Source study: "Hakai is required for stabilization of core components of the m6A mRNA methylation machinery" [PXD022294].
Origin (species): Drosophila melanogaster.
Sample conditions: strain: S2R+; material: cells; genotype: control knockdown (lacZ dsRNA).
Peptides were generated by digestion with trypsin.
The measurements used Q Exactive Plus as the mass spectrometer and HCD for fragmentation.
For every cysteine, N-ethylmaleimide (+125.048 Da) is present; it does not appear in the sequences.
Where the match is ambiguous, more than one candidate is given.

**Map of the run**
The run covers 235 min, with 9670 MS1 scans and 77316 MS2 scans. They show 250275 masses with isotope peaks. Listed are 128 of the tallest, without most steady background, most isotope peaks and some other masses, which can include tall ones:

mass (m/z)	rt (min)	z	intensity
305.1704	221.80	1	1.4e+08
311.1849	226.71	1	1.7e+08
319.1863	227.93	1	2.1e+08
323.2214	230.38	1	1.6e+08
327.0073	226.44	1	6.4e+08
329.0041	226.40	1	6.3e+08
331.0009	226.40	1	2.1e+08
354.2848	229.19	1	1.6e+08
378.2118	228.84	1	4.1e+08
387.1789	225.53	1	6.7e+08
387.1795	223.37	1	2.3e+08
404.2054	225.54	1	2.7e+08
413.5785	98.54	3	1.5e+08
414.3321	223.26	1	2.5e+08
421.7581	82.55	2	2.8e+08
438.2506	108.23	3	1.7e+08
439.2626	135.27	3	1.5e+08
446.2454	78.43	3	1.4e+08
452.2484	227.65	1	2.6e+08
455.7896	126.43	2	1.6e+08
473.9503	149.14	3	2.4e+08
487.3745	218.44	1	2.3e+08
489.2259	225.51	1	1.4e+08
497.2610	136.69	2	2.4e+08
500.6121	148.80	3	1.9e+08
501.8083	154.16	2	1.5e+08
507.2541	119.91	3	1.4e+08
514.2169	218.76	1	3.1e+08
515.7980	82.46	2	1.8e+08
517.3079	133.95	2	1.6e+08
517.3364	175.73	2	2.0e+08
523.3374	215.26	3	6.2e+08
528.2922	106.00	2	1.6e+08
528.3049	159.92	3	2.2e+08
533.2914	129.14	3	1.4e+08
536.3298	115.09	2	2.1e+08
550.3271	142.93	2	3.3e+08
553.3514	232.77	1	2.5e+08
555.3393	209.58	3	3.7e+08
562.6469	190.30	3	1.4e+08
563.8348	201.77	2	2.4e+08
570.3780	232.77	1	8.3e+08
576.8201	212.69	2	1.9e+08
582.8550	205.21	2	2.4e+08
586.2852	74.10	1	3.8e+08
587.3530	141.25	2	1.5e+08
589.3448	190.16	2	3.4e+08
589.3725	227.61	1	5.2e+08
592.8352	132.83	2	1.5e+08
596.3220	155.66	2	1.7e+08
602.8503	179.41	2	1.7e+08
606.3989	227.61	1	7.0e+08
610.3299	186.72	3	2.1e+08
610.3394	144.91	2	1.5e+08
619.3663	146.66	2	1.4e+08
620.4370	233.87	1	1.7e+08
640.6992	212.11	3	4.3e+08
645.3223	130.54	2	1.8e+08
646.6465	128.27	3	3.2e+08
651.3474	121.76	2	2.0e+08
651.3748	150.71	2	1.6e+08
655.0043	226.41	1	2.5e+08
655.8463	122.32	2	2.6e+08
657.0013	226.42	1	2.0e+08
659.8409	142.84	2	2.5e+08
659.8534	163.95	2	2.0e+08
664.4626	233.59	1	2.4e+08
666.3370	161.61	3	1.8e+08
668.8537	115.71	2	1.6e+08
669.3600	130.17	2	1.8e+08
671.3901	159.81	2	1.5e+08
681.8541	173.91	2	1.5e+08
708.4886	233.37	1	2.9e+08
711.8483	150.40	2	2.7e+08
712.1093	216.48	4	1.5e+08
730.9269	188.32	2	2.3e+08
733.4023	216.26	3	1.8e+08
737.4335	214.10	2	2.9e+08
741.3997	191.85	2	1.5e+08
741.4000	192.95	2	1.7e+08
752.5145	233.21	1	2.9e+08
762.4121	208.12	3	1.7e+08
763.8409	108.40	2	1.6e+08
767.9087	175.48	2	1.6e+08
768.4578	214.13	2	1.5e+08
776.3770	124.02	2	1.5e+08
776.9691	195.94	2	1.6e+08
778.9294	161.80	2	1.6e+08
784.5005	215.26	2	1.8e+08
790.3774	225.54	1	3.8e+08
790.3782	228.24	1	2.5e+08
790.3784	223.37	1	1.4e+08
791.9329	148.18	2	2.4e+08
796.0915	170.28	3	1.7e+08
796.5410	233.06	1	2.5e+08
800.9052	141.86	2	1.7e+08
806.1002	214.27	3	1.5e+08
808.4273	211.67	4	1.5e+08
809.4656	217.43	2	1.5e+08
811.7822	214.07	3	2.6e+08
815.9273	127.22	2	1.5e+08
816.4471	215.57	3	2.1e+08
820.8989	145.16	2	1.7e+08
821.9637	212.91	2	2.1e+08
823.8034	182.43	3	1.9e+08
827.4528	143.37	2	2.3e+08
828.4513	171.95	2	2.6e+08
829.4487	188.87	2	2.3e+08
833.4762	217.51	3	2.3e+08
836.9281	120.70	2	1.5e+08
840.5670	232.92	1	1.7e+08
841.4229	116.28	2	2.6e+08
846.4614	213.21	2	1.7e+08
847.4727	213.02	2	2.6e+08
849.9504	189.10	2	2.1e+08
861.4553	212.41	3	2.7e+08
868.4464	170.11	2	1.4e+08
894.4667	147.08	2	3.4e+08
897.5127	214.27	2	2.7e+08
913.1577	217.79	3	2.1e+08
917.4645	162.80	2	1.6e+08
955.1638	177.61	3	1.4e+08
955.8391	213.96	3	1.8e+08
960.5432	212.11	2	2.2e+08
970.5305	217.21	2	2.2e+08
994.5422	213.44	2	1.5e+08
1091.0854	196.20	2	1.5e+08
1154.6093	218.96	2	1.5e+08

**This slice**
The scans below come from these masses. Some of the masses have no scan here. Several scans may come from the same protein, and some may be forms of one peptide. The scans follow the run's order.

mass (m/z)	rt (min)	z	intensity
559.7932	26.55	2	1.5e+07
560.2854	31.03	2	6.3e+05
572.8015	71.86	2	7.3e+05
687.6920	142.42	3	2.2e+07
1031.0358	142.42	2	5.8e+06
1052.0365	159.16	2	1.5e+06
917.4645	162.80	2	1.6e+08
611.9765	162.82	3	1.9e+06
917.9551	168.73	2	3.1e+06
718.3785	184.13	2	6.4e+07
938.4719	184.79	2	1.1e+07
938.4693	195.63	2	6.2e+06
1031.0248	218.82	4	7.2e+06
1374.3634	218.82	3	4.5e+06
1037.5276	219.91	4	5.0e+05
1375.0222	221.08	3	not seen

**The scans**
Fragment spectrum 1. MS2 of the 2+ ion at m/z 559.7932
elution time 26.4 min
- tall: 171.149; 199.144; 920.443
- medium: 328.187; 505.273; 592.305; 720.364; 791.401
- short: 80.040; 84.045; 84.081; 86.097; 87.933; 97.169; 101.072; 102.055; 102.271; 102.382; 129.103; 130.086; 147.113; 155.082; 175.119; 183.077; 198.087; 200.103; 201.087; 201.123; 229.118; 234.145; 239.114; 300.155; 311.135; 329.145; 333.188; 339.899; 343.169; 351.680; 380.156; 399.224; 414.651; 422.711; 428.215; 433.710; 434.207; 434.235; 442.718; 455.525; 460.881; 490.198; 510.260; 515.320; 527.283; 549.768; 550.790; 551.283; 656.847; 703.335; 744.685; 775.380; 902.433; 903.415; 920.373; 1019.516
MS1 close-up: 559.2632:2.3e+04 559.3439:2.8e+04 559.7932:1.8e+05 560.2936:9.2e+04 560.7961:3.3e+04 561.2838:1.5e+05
Call: VVEAQSATGTR
Assignment confidence: 99%
Source protein: FI07923p (Karybeta3, Q9VN44)
Matched peaks: {"175.119": "y1", "333.188": "y3", "434.235": "y4", "505.273": "y5", "592.305": "y6", "720.364": "y7", "791.401": "y8", "920.443": "y9", "1019.516": "y10", "510.260": "y10^2+", "199.144": "b2", "328.187": "b3", "399.224": "b4", "527.283": "b5", "703.335": "y7-NH3", "351.680": "y7-H2O^2+", "902.433": "y9-H2O", "903.415": "y9-NH3", "171.149": "a2", "550.790": "parent-H2O^2+", "551.283": "parent-NH3^2+", "183.077": "int EA-H2O", "200.103": "int AQ", "201.087": "int EA", "201.123": "int VE-CO", "229.118": "int VE", "300.155": "int VEA", "311.135": "int EAQ-H2O", "329.145": "int EAQ", "428.215": "int VEAQ", "84.045": "imm(E-H2O)", "101.072": "imm(Q)", "102.055": "imm(E)"}

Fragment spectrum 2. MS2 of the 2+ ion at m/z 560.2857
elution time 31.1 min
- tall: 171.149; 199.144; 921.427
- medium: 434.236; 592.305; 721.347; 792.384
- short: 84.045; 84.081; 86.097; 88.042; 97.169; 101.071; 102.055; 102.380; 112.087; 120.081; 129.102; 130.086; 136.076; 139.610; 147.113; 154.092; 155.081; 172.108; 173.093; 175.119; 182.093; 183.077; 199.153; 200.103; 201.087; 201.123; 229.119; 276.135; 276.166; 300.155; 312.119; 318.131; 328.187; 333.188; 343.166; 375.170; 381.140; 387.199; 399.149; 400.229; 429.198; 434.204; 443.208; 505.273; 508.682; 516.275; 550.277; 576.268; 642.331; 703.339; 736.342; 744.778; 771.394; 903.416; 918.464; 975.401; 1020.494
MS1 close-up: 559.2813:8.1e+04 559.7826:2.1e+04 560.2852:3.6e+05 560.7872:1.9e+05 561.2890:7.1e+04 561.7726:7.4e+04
Relative to scan 1, the neutral mass is about 0.99 Da heavier. Recurring here: scan 1's b2, b3, y1, y3, y4, y5 and y6. Shifted by that mass: that scan's y7 to 721.347, y8 to 792.384, y9 to 921.427, y10 to 1020.494.
Call: VVEAQ(deam)SATGTR
Assignment confidence: 99%
Source protein: FI07923p (Karybeta3, Q9VN44)
Matched peaks: {"175.119": "y1", "276.166": "y2", "333.188": "y3", "434.236": "y4", "505.273": "y5", "592.305": "y6", "721.347": "y7", "792.384": "y8", "921.427": "y9", "1020.494": "y10", "199.144": "b2", "328.187": "b3", "703.339": "y7-H2O", "903.416": "y9-H2O", "171.149": "a2", "155.081": "int AT-H2O", "173.093": "int AT", "183.077": "int EA-H2O", "201.087": "int EA", "201.123": "int VE-CO", "229.119": "int VE", "300.155": "int VEA", "429.198": "int VEAQ(deam)", "84.045": "imm(E-H2O)", "102.055": "imm(E)", "112.087": "imm(R-NH3)"}

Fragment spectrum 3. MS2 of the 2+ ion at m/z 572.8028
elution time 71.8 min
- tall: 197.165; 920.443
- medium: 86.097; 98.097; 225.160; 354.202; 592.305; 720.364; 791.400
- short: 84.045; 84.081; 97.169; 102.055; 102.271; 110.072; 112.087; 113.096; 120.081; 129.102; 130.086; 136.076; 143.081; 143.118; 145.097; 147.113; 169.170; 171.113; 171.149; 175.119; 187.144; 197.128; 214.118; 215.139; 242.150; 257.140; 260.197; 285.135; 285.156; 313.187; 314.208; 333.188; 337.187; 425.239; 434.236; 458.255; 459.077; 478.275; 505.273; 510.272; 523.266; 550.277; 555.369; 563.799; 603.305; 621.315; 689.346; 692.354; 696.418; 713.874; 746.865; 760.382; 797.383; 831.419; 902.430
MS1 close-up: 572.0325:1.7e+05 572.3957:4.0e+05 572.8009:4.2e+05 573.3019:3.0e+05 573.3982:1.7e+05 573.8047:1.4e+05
Relative to scan 1, this peptide measures about 26.02 Da heavier. Recurring here: that scan's y1, y3, y4, y5, y6, y7, y8 and y9. Shifted by that mass: scan 1's b2 to 225.160, b3 to 354.202, b4 to 425.239.
Call: (+26)-VVEAQSATGTR
Assignment confidence: 60%
Source protein: FI07923p (Karybeta3, Q9VN44), if the peptide is right
Matched peaks: {"175.119": "y1", "333.188": "y3", "434.236": "y4", "505.273": "y5", "592.305": "y6", "720.364": "y7", "791.400": "y8", "920.443": "y9", "225.160": "b2", "354.202": "b3", "425.239": "b4", "902.430": "y9-H2O", "98.097": "a1", "197.165": "a2", "563.799": "parent-H2O^2+", "84.045": "imm(E-H2O)", "102.055": "imm(E)", "112.087": "imm(R-NH3)"}

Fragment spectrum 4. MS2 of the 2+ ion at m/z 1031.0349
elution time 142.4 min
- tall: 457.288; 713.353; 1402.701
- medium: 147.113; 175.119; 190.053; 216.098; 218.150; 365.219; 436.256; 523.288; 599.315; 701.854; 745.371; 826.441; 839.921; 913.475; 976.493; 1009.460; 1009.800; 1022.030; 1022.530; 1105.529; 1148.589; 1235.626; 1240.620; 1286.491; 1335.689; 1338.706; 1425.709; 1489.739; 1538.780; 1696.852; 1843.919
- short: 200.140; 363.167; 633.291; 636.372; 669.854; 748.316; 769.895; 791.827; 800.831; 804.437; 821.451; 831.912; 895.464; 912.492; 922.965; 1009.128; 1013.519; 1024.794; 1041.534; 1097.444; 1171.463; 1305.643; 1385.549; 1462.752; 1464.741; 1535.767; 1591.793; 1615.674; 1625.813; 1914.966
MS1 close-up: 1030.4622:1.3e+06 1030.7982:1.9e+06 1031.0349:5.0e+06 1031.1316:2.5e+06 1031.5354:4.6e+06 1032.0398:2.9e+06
Call: AREIENISPTENAISAFAK
Assignment confidence: 99%
Source protein: FI07923p (Karybeta3, Q9VN44)
Matched peaks: {"147.113": "y1", "218.150": "y2", "365.219": "y3", "436.256": "y4", "523.288": "y5", "636.372": "y6", "821.451": "y8", "1148.589": "y11", "1235.626": "y12", "1462.752": "y14", "1591.793": "y15", "599.315": "b5", "713.353": "b6", "826.441": "b7", "913.475": "b8", "1240.620": "b11", "1425.709": "b13", "1538.780": "b14", "769.895": "b14^2+", "1625.813": "b15", "1696.852": "b16", "1843.919": "b17", "1914.966": "b18", "200.140": "y2-H2O", "895.464": "b8-H2O", "839.921": "b16-H2O^2+", "1022.030": "parent-H2O^2+", "1022.530": "parent-NH3^2+"}

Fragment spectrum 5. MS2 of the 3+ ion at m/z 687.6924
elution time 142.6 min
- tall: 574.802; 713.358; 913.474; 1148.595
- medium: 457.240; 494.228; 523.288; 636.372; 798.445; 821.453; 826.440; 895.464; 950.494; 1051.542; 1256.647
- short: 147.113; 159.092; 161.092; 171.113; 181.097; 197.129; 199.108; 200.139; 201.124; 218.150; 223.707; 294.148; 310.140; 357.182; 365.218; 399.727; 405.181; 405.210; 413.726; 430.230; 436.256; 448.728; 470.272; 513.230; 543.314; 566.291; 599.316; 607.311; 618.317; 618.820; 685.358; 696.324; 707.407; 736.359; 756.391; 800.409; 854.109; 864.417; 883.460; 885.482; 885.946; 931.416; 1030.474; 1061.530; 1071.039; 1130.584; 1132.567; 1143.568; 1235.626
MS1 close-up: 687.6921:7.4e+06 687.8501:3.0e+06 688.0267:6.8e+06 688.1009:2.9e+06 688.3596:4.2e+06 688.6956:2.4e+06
Same neutral mass as scan 4, in a different charge state and at about the same time. Recurring here: scan 4's y2, y3, y4, y5, y6, y8, y11 and y12.
Call: AREIENISPTENAISAFAK
Assignment confidence: 99%
Source protein: FI07923p (Karybeta3, Q9VN44)
Matched peaks: {"147.113": "y1", "218.150": "y2", "365.218": "y3", "436.256": "y4", "523.288": "y5", "636.372": "y6", "707.407": "y7", "821.453": "y8", "950.494": "y9", "1051.542": "y10", "1148.595": "y11", "574.802": "y11^2+", "1235.626": "y12", "618.317": "y12^2+", "470.272": "b4", "599.316": "b5", "713.358": "b6", "826.440": "b7", "413.726": "b7^2+", "913.474": "b8", "457.240": "b8^2+", "200.139": "y2-H2O", "201.124": "y2-NH3", "1130.584": "y11-H2O", "566.291": "y11-NH3^2+", "405.210": "b7-NH3^2+", "895.464": "b8-H2O", "448.728": "b8-NH3^2+", "685.358": "a6", "798.445": "a7", "885.482": "a8", "171.113": "int PT-CO", "181.097": "int PT-H2O", "199.108": "int PT", "513.230": "int PTENA", "618.820": "y12^2+ M+1"}

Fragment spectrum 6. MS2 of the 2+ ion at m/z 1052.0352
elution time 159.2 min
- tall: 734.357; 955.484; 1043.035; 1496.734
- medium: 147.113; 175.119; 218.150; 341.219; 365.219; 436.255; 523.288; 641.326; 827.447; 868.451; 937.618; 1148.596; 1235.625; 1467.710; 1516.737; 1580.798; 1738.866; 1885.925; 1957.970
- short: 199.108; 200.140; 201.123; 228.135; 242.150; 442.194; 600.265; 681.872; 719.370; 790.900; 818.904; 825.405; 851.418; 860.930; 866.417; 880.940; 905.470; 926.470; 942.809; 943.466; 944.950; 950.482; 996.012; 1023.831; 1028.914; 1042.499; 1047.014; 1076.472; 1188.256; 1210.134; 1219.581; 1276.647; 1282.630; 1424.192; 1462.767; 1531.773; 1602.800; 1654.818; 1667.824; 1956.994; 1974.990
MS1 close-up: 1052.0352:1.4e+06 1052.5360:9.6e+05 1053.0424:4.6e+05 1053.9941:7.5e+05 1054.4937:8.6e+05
Call: no reliable match

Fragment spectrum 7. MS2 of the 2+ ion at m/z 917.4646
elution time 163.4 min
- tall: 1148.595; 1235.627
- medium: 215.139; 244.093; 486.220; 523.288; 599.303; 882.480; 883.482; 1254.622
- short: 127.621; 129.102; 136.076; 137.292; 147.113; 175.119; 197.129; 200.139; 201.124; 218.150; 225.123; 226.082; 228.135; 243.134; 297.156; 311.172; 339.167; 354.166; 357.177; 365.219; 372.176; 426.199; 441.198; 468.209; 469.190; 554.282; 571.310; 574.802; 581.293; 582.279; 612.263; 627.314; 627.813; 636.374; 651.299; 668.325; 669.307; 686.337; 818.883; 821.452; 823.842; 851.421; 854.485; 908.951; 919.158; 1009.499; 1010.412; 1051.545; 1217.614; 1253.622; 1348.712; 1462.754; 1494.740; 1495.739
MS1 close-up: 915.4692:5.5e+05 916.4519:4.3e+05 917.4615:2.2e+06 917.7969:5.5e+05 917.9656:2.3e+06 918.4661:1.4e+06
Relative to scan 4, the neutral mass is about 227.14 Da lighter. Recurring here: scan 4's y2, y3, y5, y6, y8, y11, y12 and y14. Moved by the same mass: scan 4's b5 to 372.176 (b3 here), b6 to 486.220 (b4 here), b7 to 599.303 (b5 here), b8 to 686.337 (b6 here).
Call: EIENISPTENAISAFAK
Assignment confidence: 99%
Source protein: FI07923p (Karybeta3, Q9VN44)
Matched peaks: {"147.113": "y1", "218.150": "y2", "365.219": "y3", "523.288": "y5", "636.374": "y6", "821.452": "y8", "1051.545": "y10", "1148.595": "y11", "574.802": "y11^2+", "1235.627": "y12", "1348.712": "y13", "1462.754": "y14", "243.134": "b2", "372.176": "b3", "486.220": "b4", "599.303": "b5", "686.337": "b6", "129.102": "y1-H2O", "200.139": "y2-H2O", "201.124": "y2-NH3", "1217.614": "y12-H2O", "225.123": "b2-H2O", "354.166": "b3-H2O", "468.209": "b4-H2O", "469.190": "b4-NH3", "581.293": "b5-H2O", "582.279": "b5-NH3", "668.325": "b6-H2O", "669.307": "b6-NH3", "215.139": "a2", "571.310": "a5", "908.951": "parent-NH3^2+", "226.082": "int EN-H2O", "228.135": "int NI", "244.093": "int EN", "339.167": "int IEN-H2O", "357.177": "int IEN"}

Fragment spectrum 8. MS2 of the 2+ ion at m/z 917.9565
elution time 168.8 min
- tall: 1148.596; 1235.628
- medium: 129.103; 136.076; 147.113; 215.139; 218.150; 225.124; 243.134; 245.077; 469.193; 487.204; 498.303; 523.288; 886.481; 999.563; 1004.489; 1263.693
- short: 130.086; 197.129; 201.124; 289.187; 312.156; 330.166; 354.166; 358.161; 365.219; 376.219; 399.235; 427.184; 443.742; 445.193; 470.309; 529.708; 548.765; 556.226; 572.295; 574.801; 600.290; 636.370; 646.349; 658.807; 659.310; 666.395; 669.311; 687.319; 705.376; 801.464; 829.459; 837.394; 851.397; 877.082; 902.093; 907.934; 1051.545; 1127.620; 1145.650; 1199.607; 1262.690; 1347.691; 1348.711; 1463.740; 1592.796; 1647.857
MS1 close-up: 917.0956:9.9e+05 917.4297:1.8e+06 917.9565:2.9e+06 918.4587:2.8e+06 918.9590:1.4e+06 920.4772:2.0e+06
Compared with scan 7, this peptide measures about 0.98 Da heavier. Shared peaks include scan 7's y3, y5, y6, y10, y11, y11^2+, y12 and y13. Moved by the same mass: that scan's b4 to 487.204, b5 to 600.290, b6 to 687.319, y14 to 1463.740.
Call: EIEN(deam)ISPTENAISAFAK
Assignment confidence: 99%
Source protein: FI07923p (Karybeta3, Q9VN44)
Matched peaks: {"147.113": "y1", "218.150": "y2", "365.219": "y3", "523.288": "y5", "636.370": "y6", "1051.545": "y10", "1148.596": "y11", "574.801": "y11^2+", "1235.628": "y12", "1348.711": "y13", "1463.740": "y14", "243.134": "b2", "487.204": "b4", "600.290": "b5", "687.319": "b6", "129.103": "y1-H2O", "130.086": "y1-NH3", "201.124": "y2-NH3", "225.124": "b2-H2O", "354.166": "b3-H2O", "469.193": "b4-H2O", "669.311": "b6-H2O", "215.139": "a2", "572.295": "a5", "245.077": "int EN(deam)", "358.161": "int IEN(deam)", "445.193": "int EN(deam)IS"}

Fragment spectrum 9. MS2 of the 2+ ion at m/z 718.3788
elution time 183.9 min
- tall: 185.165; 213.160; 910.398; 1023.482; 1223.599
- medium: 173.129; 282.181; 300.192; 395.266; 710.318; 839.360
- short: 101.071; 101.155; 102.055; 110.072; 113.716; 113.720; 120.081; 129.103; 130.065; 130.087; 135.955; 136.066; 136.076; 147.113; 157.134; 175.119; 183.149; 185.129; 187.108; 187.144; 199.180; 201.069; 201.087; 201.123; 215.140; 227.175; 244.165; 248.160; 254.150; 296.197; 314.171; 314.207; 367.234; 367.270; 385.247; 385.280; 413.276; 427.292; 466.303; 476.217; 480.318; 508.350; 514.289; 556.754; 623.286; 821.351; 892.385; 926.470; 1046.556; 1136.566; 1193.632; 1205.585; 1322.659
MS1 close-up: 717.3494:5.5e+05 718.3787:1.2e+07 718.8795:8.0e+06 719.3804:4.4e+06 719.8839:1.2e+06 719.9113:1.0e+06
Call: IVSIIAESFCTK
Assignment confidence: 99%
Source protein: FI07923p (Karybeta3, Q9VN44)
Matched peaks: {"147.113": "y1", "248.160": "y2", "476.217": "y3", "623.286": "y4", "710.318": "y5", "839.360": "y6", "910.398": "y7", "1023.482": "y8", "1136.566": "y9", "1223.599": "y10", "1322.659": "y11", "213.160": "b2", "300.192": "b3", "413.276": "b4", "129.103": "y1-H2O", "130.087": "y1-NH3", "821.351": "y6-H2O", "892.385": "y7-H2O", "1205.585": "y10-H2O", "282.181": "b3-H2O", "395.266": "b4-H2O", "508.350": "b5-H2O", "185.165": "a2", "385.280": "a4", "157.134": "int IA-CO", "173.129": "int SI-CO", "185.129": "int IA", "187.108": "int VS", "199.180": "int II-CO", "201.087": "int AE", "201.123": "int SI", "227.175": "int II", "296.197": "int SII-H2O", "314.171": "int IAE", "314.207": "int SII", "385.247": "int SIIA", "102.055": "imm(E)", "120.081": "imm(F)"}

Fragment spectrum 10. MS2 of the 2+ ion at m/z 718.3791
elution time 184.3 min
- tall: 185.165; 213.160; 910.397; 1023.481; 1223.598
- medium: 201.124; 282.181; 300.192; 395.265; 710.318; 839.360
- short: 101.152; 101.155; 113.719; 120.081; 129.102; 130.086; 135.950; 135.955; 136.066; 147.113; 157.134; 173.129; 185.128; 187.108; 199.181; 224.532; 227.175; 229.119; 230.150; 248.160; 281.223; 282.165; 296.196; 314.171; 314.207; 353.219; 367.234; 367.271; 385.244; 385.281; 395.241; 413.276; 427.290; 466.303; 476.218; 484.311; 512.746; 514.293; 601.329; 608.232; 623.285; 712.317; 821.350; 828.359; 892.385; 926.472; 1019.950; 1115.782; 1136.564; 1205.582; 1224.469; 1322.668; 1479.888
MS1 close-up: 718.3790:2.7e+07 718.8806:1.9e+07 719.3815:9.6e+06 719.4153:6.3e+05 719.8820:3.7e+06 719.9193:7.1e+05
The same precursor as scan 9 and at about the same time. The peaks in common include that scan's y4, y5, y6, y7, y8, y9, y10 and y11.
Call: IVSIIAESFCTK
Assignment confidence: 99%
Source protein: FI07923p (Karybeta3, Q9VN44)
Matched peaks: {"147.113": "y1", "248.160": "y2", "476.218": "y3", "623.285": "y4", "710.318": "y5", "839.360": "y6", "910.397": "y7", "1023.481": "y8", "1136.564": "y9", "1223.598": "y10", "1322.668": "y11", "213.160": "b2", "300.192": "b3", "413.276": "b4", "129.102": "y1-H2O", "130.086": "y1-NH3", "230.150": "y2-H2O", "821.350": "y6-H2O", "892.385": "y7-H2O", "1205.582": "y10-H2O", "282.181": "b3-H2O", "395.265": "b4-H2O", "185.165": "a2", "385.281": "a4", "157.134": "int IA-CO", "173.129": "int SI-CO", "185.128": "int IA", "187.108": "int VS", "199.181": "int II-CO", "201.124": "int SI", "227.175": "int II", "296.196": "int SII-H2O", "314.171": "int IAE", "314.207": "int SII", "385.244": "int SIIA", "120.081": "imm(F)"}

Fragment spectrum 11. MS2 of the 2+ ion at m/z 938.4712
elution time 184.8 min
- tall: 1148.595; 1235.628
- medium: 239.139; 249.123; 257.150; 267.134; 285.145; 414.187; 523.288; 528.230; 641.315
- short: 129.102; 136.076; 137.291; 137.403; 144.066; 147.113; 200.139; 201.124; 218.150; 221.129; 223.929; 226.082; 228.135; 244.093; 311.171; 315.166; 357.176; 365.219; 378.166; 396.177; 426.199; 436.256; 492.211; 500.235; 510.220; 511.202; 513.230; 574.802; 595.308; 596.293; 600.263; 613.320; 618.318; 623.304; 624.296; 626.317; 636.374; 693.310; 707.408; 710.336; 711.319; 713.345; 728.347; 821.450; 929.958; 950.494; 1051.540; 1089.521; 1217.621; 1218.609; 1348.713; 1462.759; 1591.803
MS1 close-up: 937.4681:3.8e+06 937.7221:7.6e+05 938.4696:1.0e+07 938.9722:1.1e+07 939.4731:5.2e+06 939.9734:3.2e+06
Call: (ac)-EIENISPTENAISAFAK
Assignment confidence: 30%
Source protein: FI07923p (Karybeta3, Q9VN44), if the peptide is right
Matched peaks: {"147.113": "y1", "218.150": "y2", "365.219": "y3", "436.256": "y4", "523.288": "y5", "636.374": "y6", "707.408": "y7", "821.450": "y8", "950.494": "y9", "1051.540": "y10", "1148.595": "y11", "574.802": "y11^2+", "1235.628": "y12", "618.318": "y12^2+", "1348.713": "y13", "1462.759": "y14", "1591.803": "y15", "285.145": "b2", "414.187": "b3", "528.230": "b4", "641.315": "b5", "728.347": "b6", "129.102": "y1-H2O", "200.139": "y2-H2O", "201.124": "y2-NH3", "1217.621": "y12-H2O", "1218.609": "y12-NH3", "267.134": "b2-H2O", "396.177": "b3-H2O", "510.220": "b4-H2O", "511.202": "b4-NH3", "623.304": "b5-H2O", "710.336": "b6-H2O", "711.319": "b6-NH3", "144.066": "a1", "257.150": "a2", "500.235": "a4", "613.320": "a5", "929.958": "parent-NH3^2+", "226.082": "int EN-H2O", "228.135": "int NI", "244.093": "int EN", "315.166": "int NIS", "357.176": "int IEN", "513.230": "int PTENA", "626.317": "int PTENAI"}

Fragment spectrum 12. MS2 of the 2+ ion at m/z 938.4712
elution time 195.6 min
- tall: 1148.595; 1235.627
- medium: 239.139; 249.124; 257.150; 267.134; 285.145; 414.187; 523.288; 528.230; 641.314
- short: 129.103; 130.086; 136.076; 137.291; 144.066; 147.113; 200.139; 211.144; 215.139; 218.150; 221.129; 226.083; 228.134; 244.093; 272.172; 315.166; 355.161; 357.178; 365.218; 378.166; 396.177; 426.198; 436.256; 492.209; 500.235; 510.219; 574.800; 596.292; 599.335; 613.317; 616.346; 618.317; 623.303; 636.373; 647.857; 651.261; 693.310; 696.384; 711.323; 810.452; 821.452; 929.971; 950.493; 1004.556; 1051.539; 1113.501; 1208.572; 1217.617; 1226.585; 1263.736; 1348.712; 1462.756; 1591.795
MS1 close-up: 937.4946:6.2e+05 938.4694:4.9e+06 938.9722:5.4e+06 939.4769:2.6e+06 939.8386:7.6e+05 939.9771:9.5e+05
Against scan 7, the neutral mass is about 42.01 Da heavier. Recurring here: scan 7's y6, y8, y10, y11, y11^2+, y12, y13 and y14. Moved by the same mass: that scan's b2 to 285.145, b3 to 414.187, b4 to 528.230, b5 to 641.314.
Call: (ac)-EIENISPTENAISAFAK
Assignment confidence: 55%
Source protein: FI07923p (Karybeta3, Q9VN44), if the peptide is right
Matched peaks: {"147.113": "y1", "218.150": "y2", "365.218": "y3", "436.256": "y4", "523.288": "y5", "636.373": "y6", "821.452": "y8", "950.493": "y9", "1051.539": "y10", "1148.595": "y11", "574.800": "y11^2+", "1235.627": "y12", "618.317": "y12^2+", "1348.712": "y13", "1462.756": "y14", "1591.795": "y15", "285.145": "b2", "414.187": "b3", "528.230": "b4", "641.314": "b5", "129.103": "y1-H2O", "130.086": "y1-NH3", "200.139": "y2-H2O", "1217.617": "y12-H2O", "267.134": "b2-H2O", "396.177": "b3-H2O", "510.219": "b4-H2O", "623.303": "b5-H2O", "711.323": "b6-NH3", "144.066": "a1", "257.150": "a2", "500.235": "a4", "613.317": "a5", "226.083": "int EN-H2O", "228.134": "int NI", "244.093": "int EN", "315.166": "int NIS", "357.178": "int IEN"}

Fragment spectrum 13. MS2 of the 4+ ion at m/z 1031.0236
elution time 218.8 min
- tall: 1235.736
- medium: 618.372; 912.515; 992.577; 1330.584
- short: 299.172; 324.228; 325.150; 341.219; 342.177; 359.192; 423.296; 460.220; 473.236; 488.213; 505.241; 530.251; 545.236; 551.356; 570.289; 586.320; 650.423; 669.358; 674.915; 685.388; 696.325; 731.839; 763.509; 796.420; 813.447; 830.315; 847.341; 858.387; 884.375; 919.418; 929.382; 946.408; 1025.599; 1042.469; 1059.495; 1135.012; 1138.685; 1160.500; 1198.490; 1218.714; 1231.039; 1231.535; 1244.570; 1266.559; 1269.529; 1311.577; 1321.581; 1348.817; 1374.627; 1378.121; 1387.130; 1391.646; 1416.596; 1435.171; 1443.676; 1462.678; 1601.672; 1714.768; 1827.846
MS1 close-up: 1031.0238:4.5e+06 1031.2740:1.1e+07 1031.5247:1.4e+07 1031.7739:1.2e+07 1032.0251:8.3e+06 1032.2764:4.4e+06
Call: QAAAYGCGVLGQFAGEQFAHTCAQIIPLLVQVINDPK
Assignment confidence: 99%
Source protein: FI07923p (Karybeta3, Q9VN44)
Matched peaks: {"359.192": "y3", "473.236": "y4", "586.320": "y5", "685.388": "y6", "813.447": "y7", "912.515": "y8", "1025.599": "y9", "1138.685": "y10", "1235.736": "y11", "618.372": "y11^2+", "1348.817": "y12", "674.915": "y12^2+", "342.177": "b4", "505.241": "b5", "847.341": "b8", "946.408": "b9", "1059.495": "b10", "1244.570": "b12", "1391.646": "b13", "1462.678": "b14", "1231.039": "b22^2+", "1266.559": "b23^2+", "1330.584": "b24^2+", "1387.130": "b25^2+", "1443.676": "b26^2+", "796.420": "y7-NH3", "1218.714": "y11-NH3", "325.150": "b4-NH3", "488.213": "b5-NH3", "545.236": "b6-NH3", "830.315": "b8-NH3", "929.382": "b9-NH3", "1042.469": "b10-NH3", "1374.627": "b13-NH3", "1321.581": "b24-H2O^2+", "1378.121": "b25-H2O^2+", "1435.171": "b26-NH3^2+", "299.172": "int LGQ", "324.228": "int IIP", "341.219": "int LVQ", "423.296": "int PLLV", "551.356": "int PLLVQ", "650.423": "int PLLVQV", "1231.535": "b22^2+ M+1"}

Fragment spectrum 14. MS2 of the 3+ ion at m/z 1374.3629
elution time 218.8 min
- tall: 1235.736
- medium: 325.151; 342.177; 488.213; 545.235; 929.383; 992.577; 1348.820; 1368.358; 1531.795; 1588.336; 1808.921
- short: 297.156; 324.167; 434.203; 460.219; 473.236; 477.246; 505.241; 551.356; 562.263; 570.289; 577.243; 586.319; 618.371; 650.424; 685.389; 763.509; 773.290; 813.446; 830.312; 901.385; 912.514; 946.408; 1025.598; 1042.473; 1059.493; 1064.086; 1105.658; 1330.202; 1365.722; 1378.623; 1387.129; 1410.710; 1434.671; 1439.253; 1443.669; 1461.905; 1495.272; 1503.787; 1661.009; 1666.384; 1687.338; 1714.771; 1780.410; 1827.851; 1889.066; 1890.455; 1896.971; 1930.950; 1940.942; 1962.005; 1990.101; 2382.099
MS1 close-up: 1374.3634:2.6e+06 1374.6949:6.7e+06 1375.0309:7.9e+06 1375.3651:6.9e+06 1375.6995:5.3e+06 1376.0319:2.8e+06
The same neutral mass as scan 13, in a different charge state and at about the same time. The peaks in common include scan 13's y5, y6, y7, y8, y9, y11, y11^2+ and y12.
Call: QAAAYGCGVLGQFAGEQFAHTCAQIIPLLVQVINDPK
Assignment confidence: 99%
Source protein: FI07923p (Karybeta3, Q9VN44)
Matched peaks: {"473.236": "y4", "586.319": "y5", "685.389": "y6", "813.446": "y7", "912.514": "y8", "1025.598": "y9", "1235.736": "y11", "618.371": "y11^2+", "1348.820": "y12", "1461.905": "y13", "1661.009": "y15", "1889.066": "y16", "1990.101": "y17", "1064.086": "y18^2+", "1330.202": "y23^2+", "1365.722": "y24^2+", "1439.253": "y25^2+", "1531.795": "y27^2+", "1588.336": "y28^2+", "1666.384": "y30^2+", "1780.410": "y31^2+", "1808.921": "y32^2+", "1890.455": "y33^2+", "342.177": "b4", "505.241": "b5", "562.263": "b6", "946.408": "b9", "1059.493": "b10", "1387.129": "b25^2+", "1443.669": "b26^2+", "324.167": "b4-H2O", "325.151": "b4-NH3", "488.213": "b5-NH3", "545.235": "b6-NH3", "773.290": "b7-NH3", "830.312": "b8-NH3", "929.383": "b9-NH3", "1042.473": "b10-NH3", "1378.623": "b25-NH3^2+", "1434.671": "b26-H2O^2+", "1930.950": "b35-NH3^2+", "477.246": "a5", "1368.358": "parent-H2O^3+", "551.356": "int PLLVQ", "650.424": "int PLLVQV"}

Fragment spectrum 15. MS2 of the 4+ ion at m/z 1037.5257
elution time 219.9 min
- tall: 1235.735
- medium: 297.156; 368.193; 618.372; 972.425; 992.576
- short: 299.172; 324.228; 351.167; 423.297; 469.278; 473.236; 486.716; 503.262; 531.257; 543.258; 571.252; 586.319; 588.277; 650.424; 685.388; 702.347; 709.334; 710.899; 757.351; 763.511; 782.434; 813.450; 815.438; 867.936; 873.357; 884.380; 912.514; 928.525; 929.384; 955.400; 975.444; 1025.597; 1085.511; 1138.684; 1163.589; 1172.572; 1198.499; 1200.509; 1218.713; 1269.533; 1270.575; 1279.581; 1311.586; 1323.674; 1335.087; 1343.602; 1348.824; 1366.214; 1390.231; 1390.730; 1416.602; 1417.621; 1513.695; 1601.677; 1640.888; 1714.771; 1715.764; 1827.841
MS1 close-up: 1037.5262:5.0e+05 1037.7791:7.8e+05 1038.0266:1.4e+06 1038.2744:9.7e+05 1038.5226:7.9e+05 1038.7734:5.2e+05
Compared with scan 14, the neutral mass is about 26.01 Da heavier. Shared peaks include scan 14's y5, y6, y7, y8, y9, y11, y11^2+ and y12. Shifted by that mass: scan 14's b4 to 368.193, b5 to 531.257, b6 to 588.277, b9 to 972.425, b10 to 1085.511.
Call: (+26)-QAAAYGCGVLGQFAGEQFAHTCAQIIPLLVQVINDPK
Assignment confidence: 85%
Source protein: FI07923p (Karybeta3, Q9VN44)
Matched peaks: {"473.236": "y4", "586.319": "y5", "685.388": "y6", "813.450": "y7", "912.514": "y8", "1025.597": "y9", "1138.684": "y10", "1235.735": "y11", "618.372": "y11^2+", "1348.824": "y12", "782.434": "y20^3+", "297.156": "b3", "368.193": "b4", "531.257": "b5", "588.277": "b6", "873.357": "b8", "972.425": "b9", "1085.511": "b10", "1343.602": "b24^2+", "1218.713": "y11-NH3", "351.167": "b4-NH3", "571.252": "b6-NH3", "955.400": "b9-NH3", "1335.087": "b24-NH3^2+", "503.262": "a5", "299.172": "int LGQ", "324.228": "int IIP", "423.297": "int PLLV", "650.424": "int PLLVQV"}

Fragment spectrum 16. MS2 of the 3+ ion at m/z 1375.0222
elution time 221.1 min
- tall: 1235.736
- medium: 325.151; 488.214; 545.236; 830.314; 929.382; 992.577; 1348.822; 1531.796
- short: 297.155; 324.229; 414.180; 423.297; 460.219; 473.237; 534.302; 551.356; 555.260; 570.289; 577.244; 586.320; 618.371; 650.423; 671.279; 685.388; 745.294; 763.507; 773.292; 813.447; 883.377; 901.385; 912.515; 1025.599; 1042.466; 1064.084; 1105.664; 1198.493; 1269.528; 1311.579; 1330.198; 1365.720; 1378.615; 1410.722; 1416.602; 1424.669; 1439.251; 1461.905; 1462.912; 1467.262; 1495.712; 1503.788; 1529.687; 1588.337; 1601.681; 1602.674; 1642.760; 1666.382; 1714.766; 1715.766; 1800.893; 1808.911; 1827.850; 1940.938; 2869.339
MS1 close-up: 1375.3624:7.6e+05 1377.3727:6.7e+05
Call: Q(deam)AAAYGCGVLGQFAGEQFAHTCAQIIPLLVQVINDPK picked at isotope +1
Assignment confidence: 80%
Runners-up: QAAAYGCGVLGQFAGEQFAHTCAQIIPLLVQVINDPK picked at isotope +2 (prob. 10%)
Source protein: FI07923p (Karybeta3, Q9VN44)
Matched peaks (first sequence): {"473.237": "y4", "586.320": "y5", "685.388": "y6", "813.447": "y7", "912.515": "y8", "1025.599": "y9", "1235.736": "y11", "618.371": "y11^2+", "1348.822": "y12", "1461.905": "y13", "1064.084": "y18^2+", "1330.198": "y23^2+", "1365.720": "y24^2+", "1439.251": "y25^2+", "1531.796": "y27^2+", "1588.337": "y28^2+", "1666.382": "y30^2+", "1808.911": "y32^2+", "325.151": "b4-H2O", "488.214": "b5-H2O", "545.236": "b6-H2O", "773.292": "b7-H2O", "830.314": "b8-H2O", "929.382": "b9-H2O", "1042.466": "b10-H2O", "1378.615": "b25-H2O^2+", "324.229": "int IIP", "423.297": "int PLLV", "551.356": "int PLLVQ", "650.423": "int PLLVQV", "1462.912": "y13 M+1"}

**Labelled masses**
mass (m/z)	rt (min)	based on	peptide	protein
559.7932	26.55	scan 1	VVEAQSATGTR	Karybeta3
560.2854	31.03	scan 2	VVEAQ(deam)SATGTR	Karybeta3
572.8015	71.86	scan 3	(+26)-VVEAQSATGTR (uncertain)	Karybeta3, if the peptide is right
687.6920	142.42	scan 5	AREIENISPTENAISAFAK	Karybeta3
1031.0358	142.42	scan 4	AREIENISPTENAISAFAK	Karybeta3
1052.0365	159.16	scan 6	unknown	-
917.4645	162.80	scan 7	EIENISPTENAISAFAK	Karybeta3
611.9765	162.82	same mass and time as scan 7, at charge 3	EIENISPTENAISAFAK	Karybeta3
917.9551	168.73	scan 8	EIEN(deam)ISPTENAISAFAK	Karybeta3
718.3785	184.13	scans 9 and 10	IVSIIAESFCTK	Karybeta3
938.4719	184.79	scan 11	(ac)-EIENISPTENAISAFAK (only a guess)	Karybeta3, if the peptide is right
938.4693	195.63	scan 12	(ac)-EIENISPTENAISAFAK (uncertain)	Karybeta3, if the peptide is right
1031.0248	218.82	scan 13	QAAAYGCGVLGQFAGEQFAHTCAQIIPLLVQVINDPK	Karybeta3
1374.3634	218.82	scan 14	QAAAYGCGVLGQFAGEQFAHTCAQIIPLLVQVINDPK	Karybeta3
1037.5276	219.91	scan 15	(+26)-QAAAYGCGVLGQFAGEQFAHTCAQIIPLLVQVINDPK	Karybeta3
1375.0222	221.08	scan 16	Q(deam)AAAYGCGVLGQFAGEQFAHTCAQIIPLLVQVINDPK picked at isotope +1 (uncertain)	Karybeta3

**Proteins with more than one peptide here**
- Scans 1, 2, 4, 5, 7, 8, 9, 10, 13, 14, 15 and 16: 5 peptides of FI07923p (Karybeta3, Q9VN44). These scans cover residues 924-979 and 1040-1062 of its 1105 residues. Scans 3, 11 and 12 may belong here too.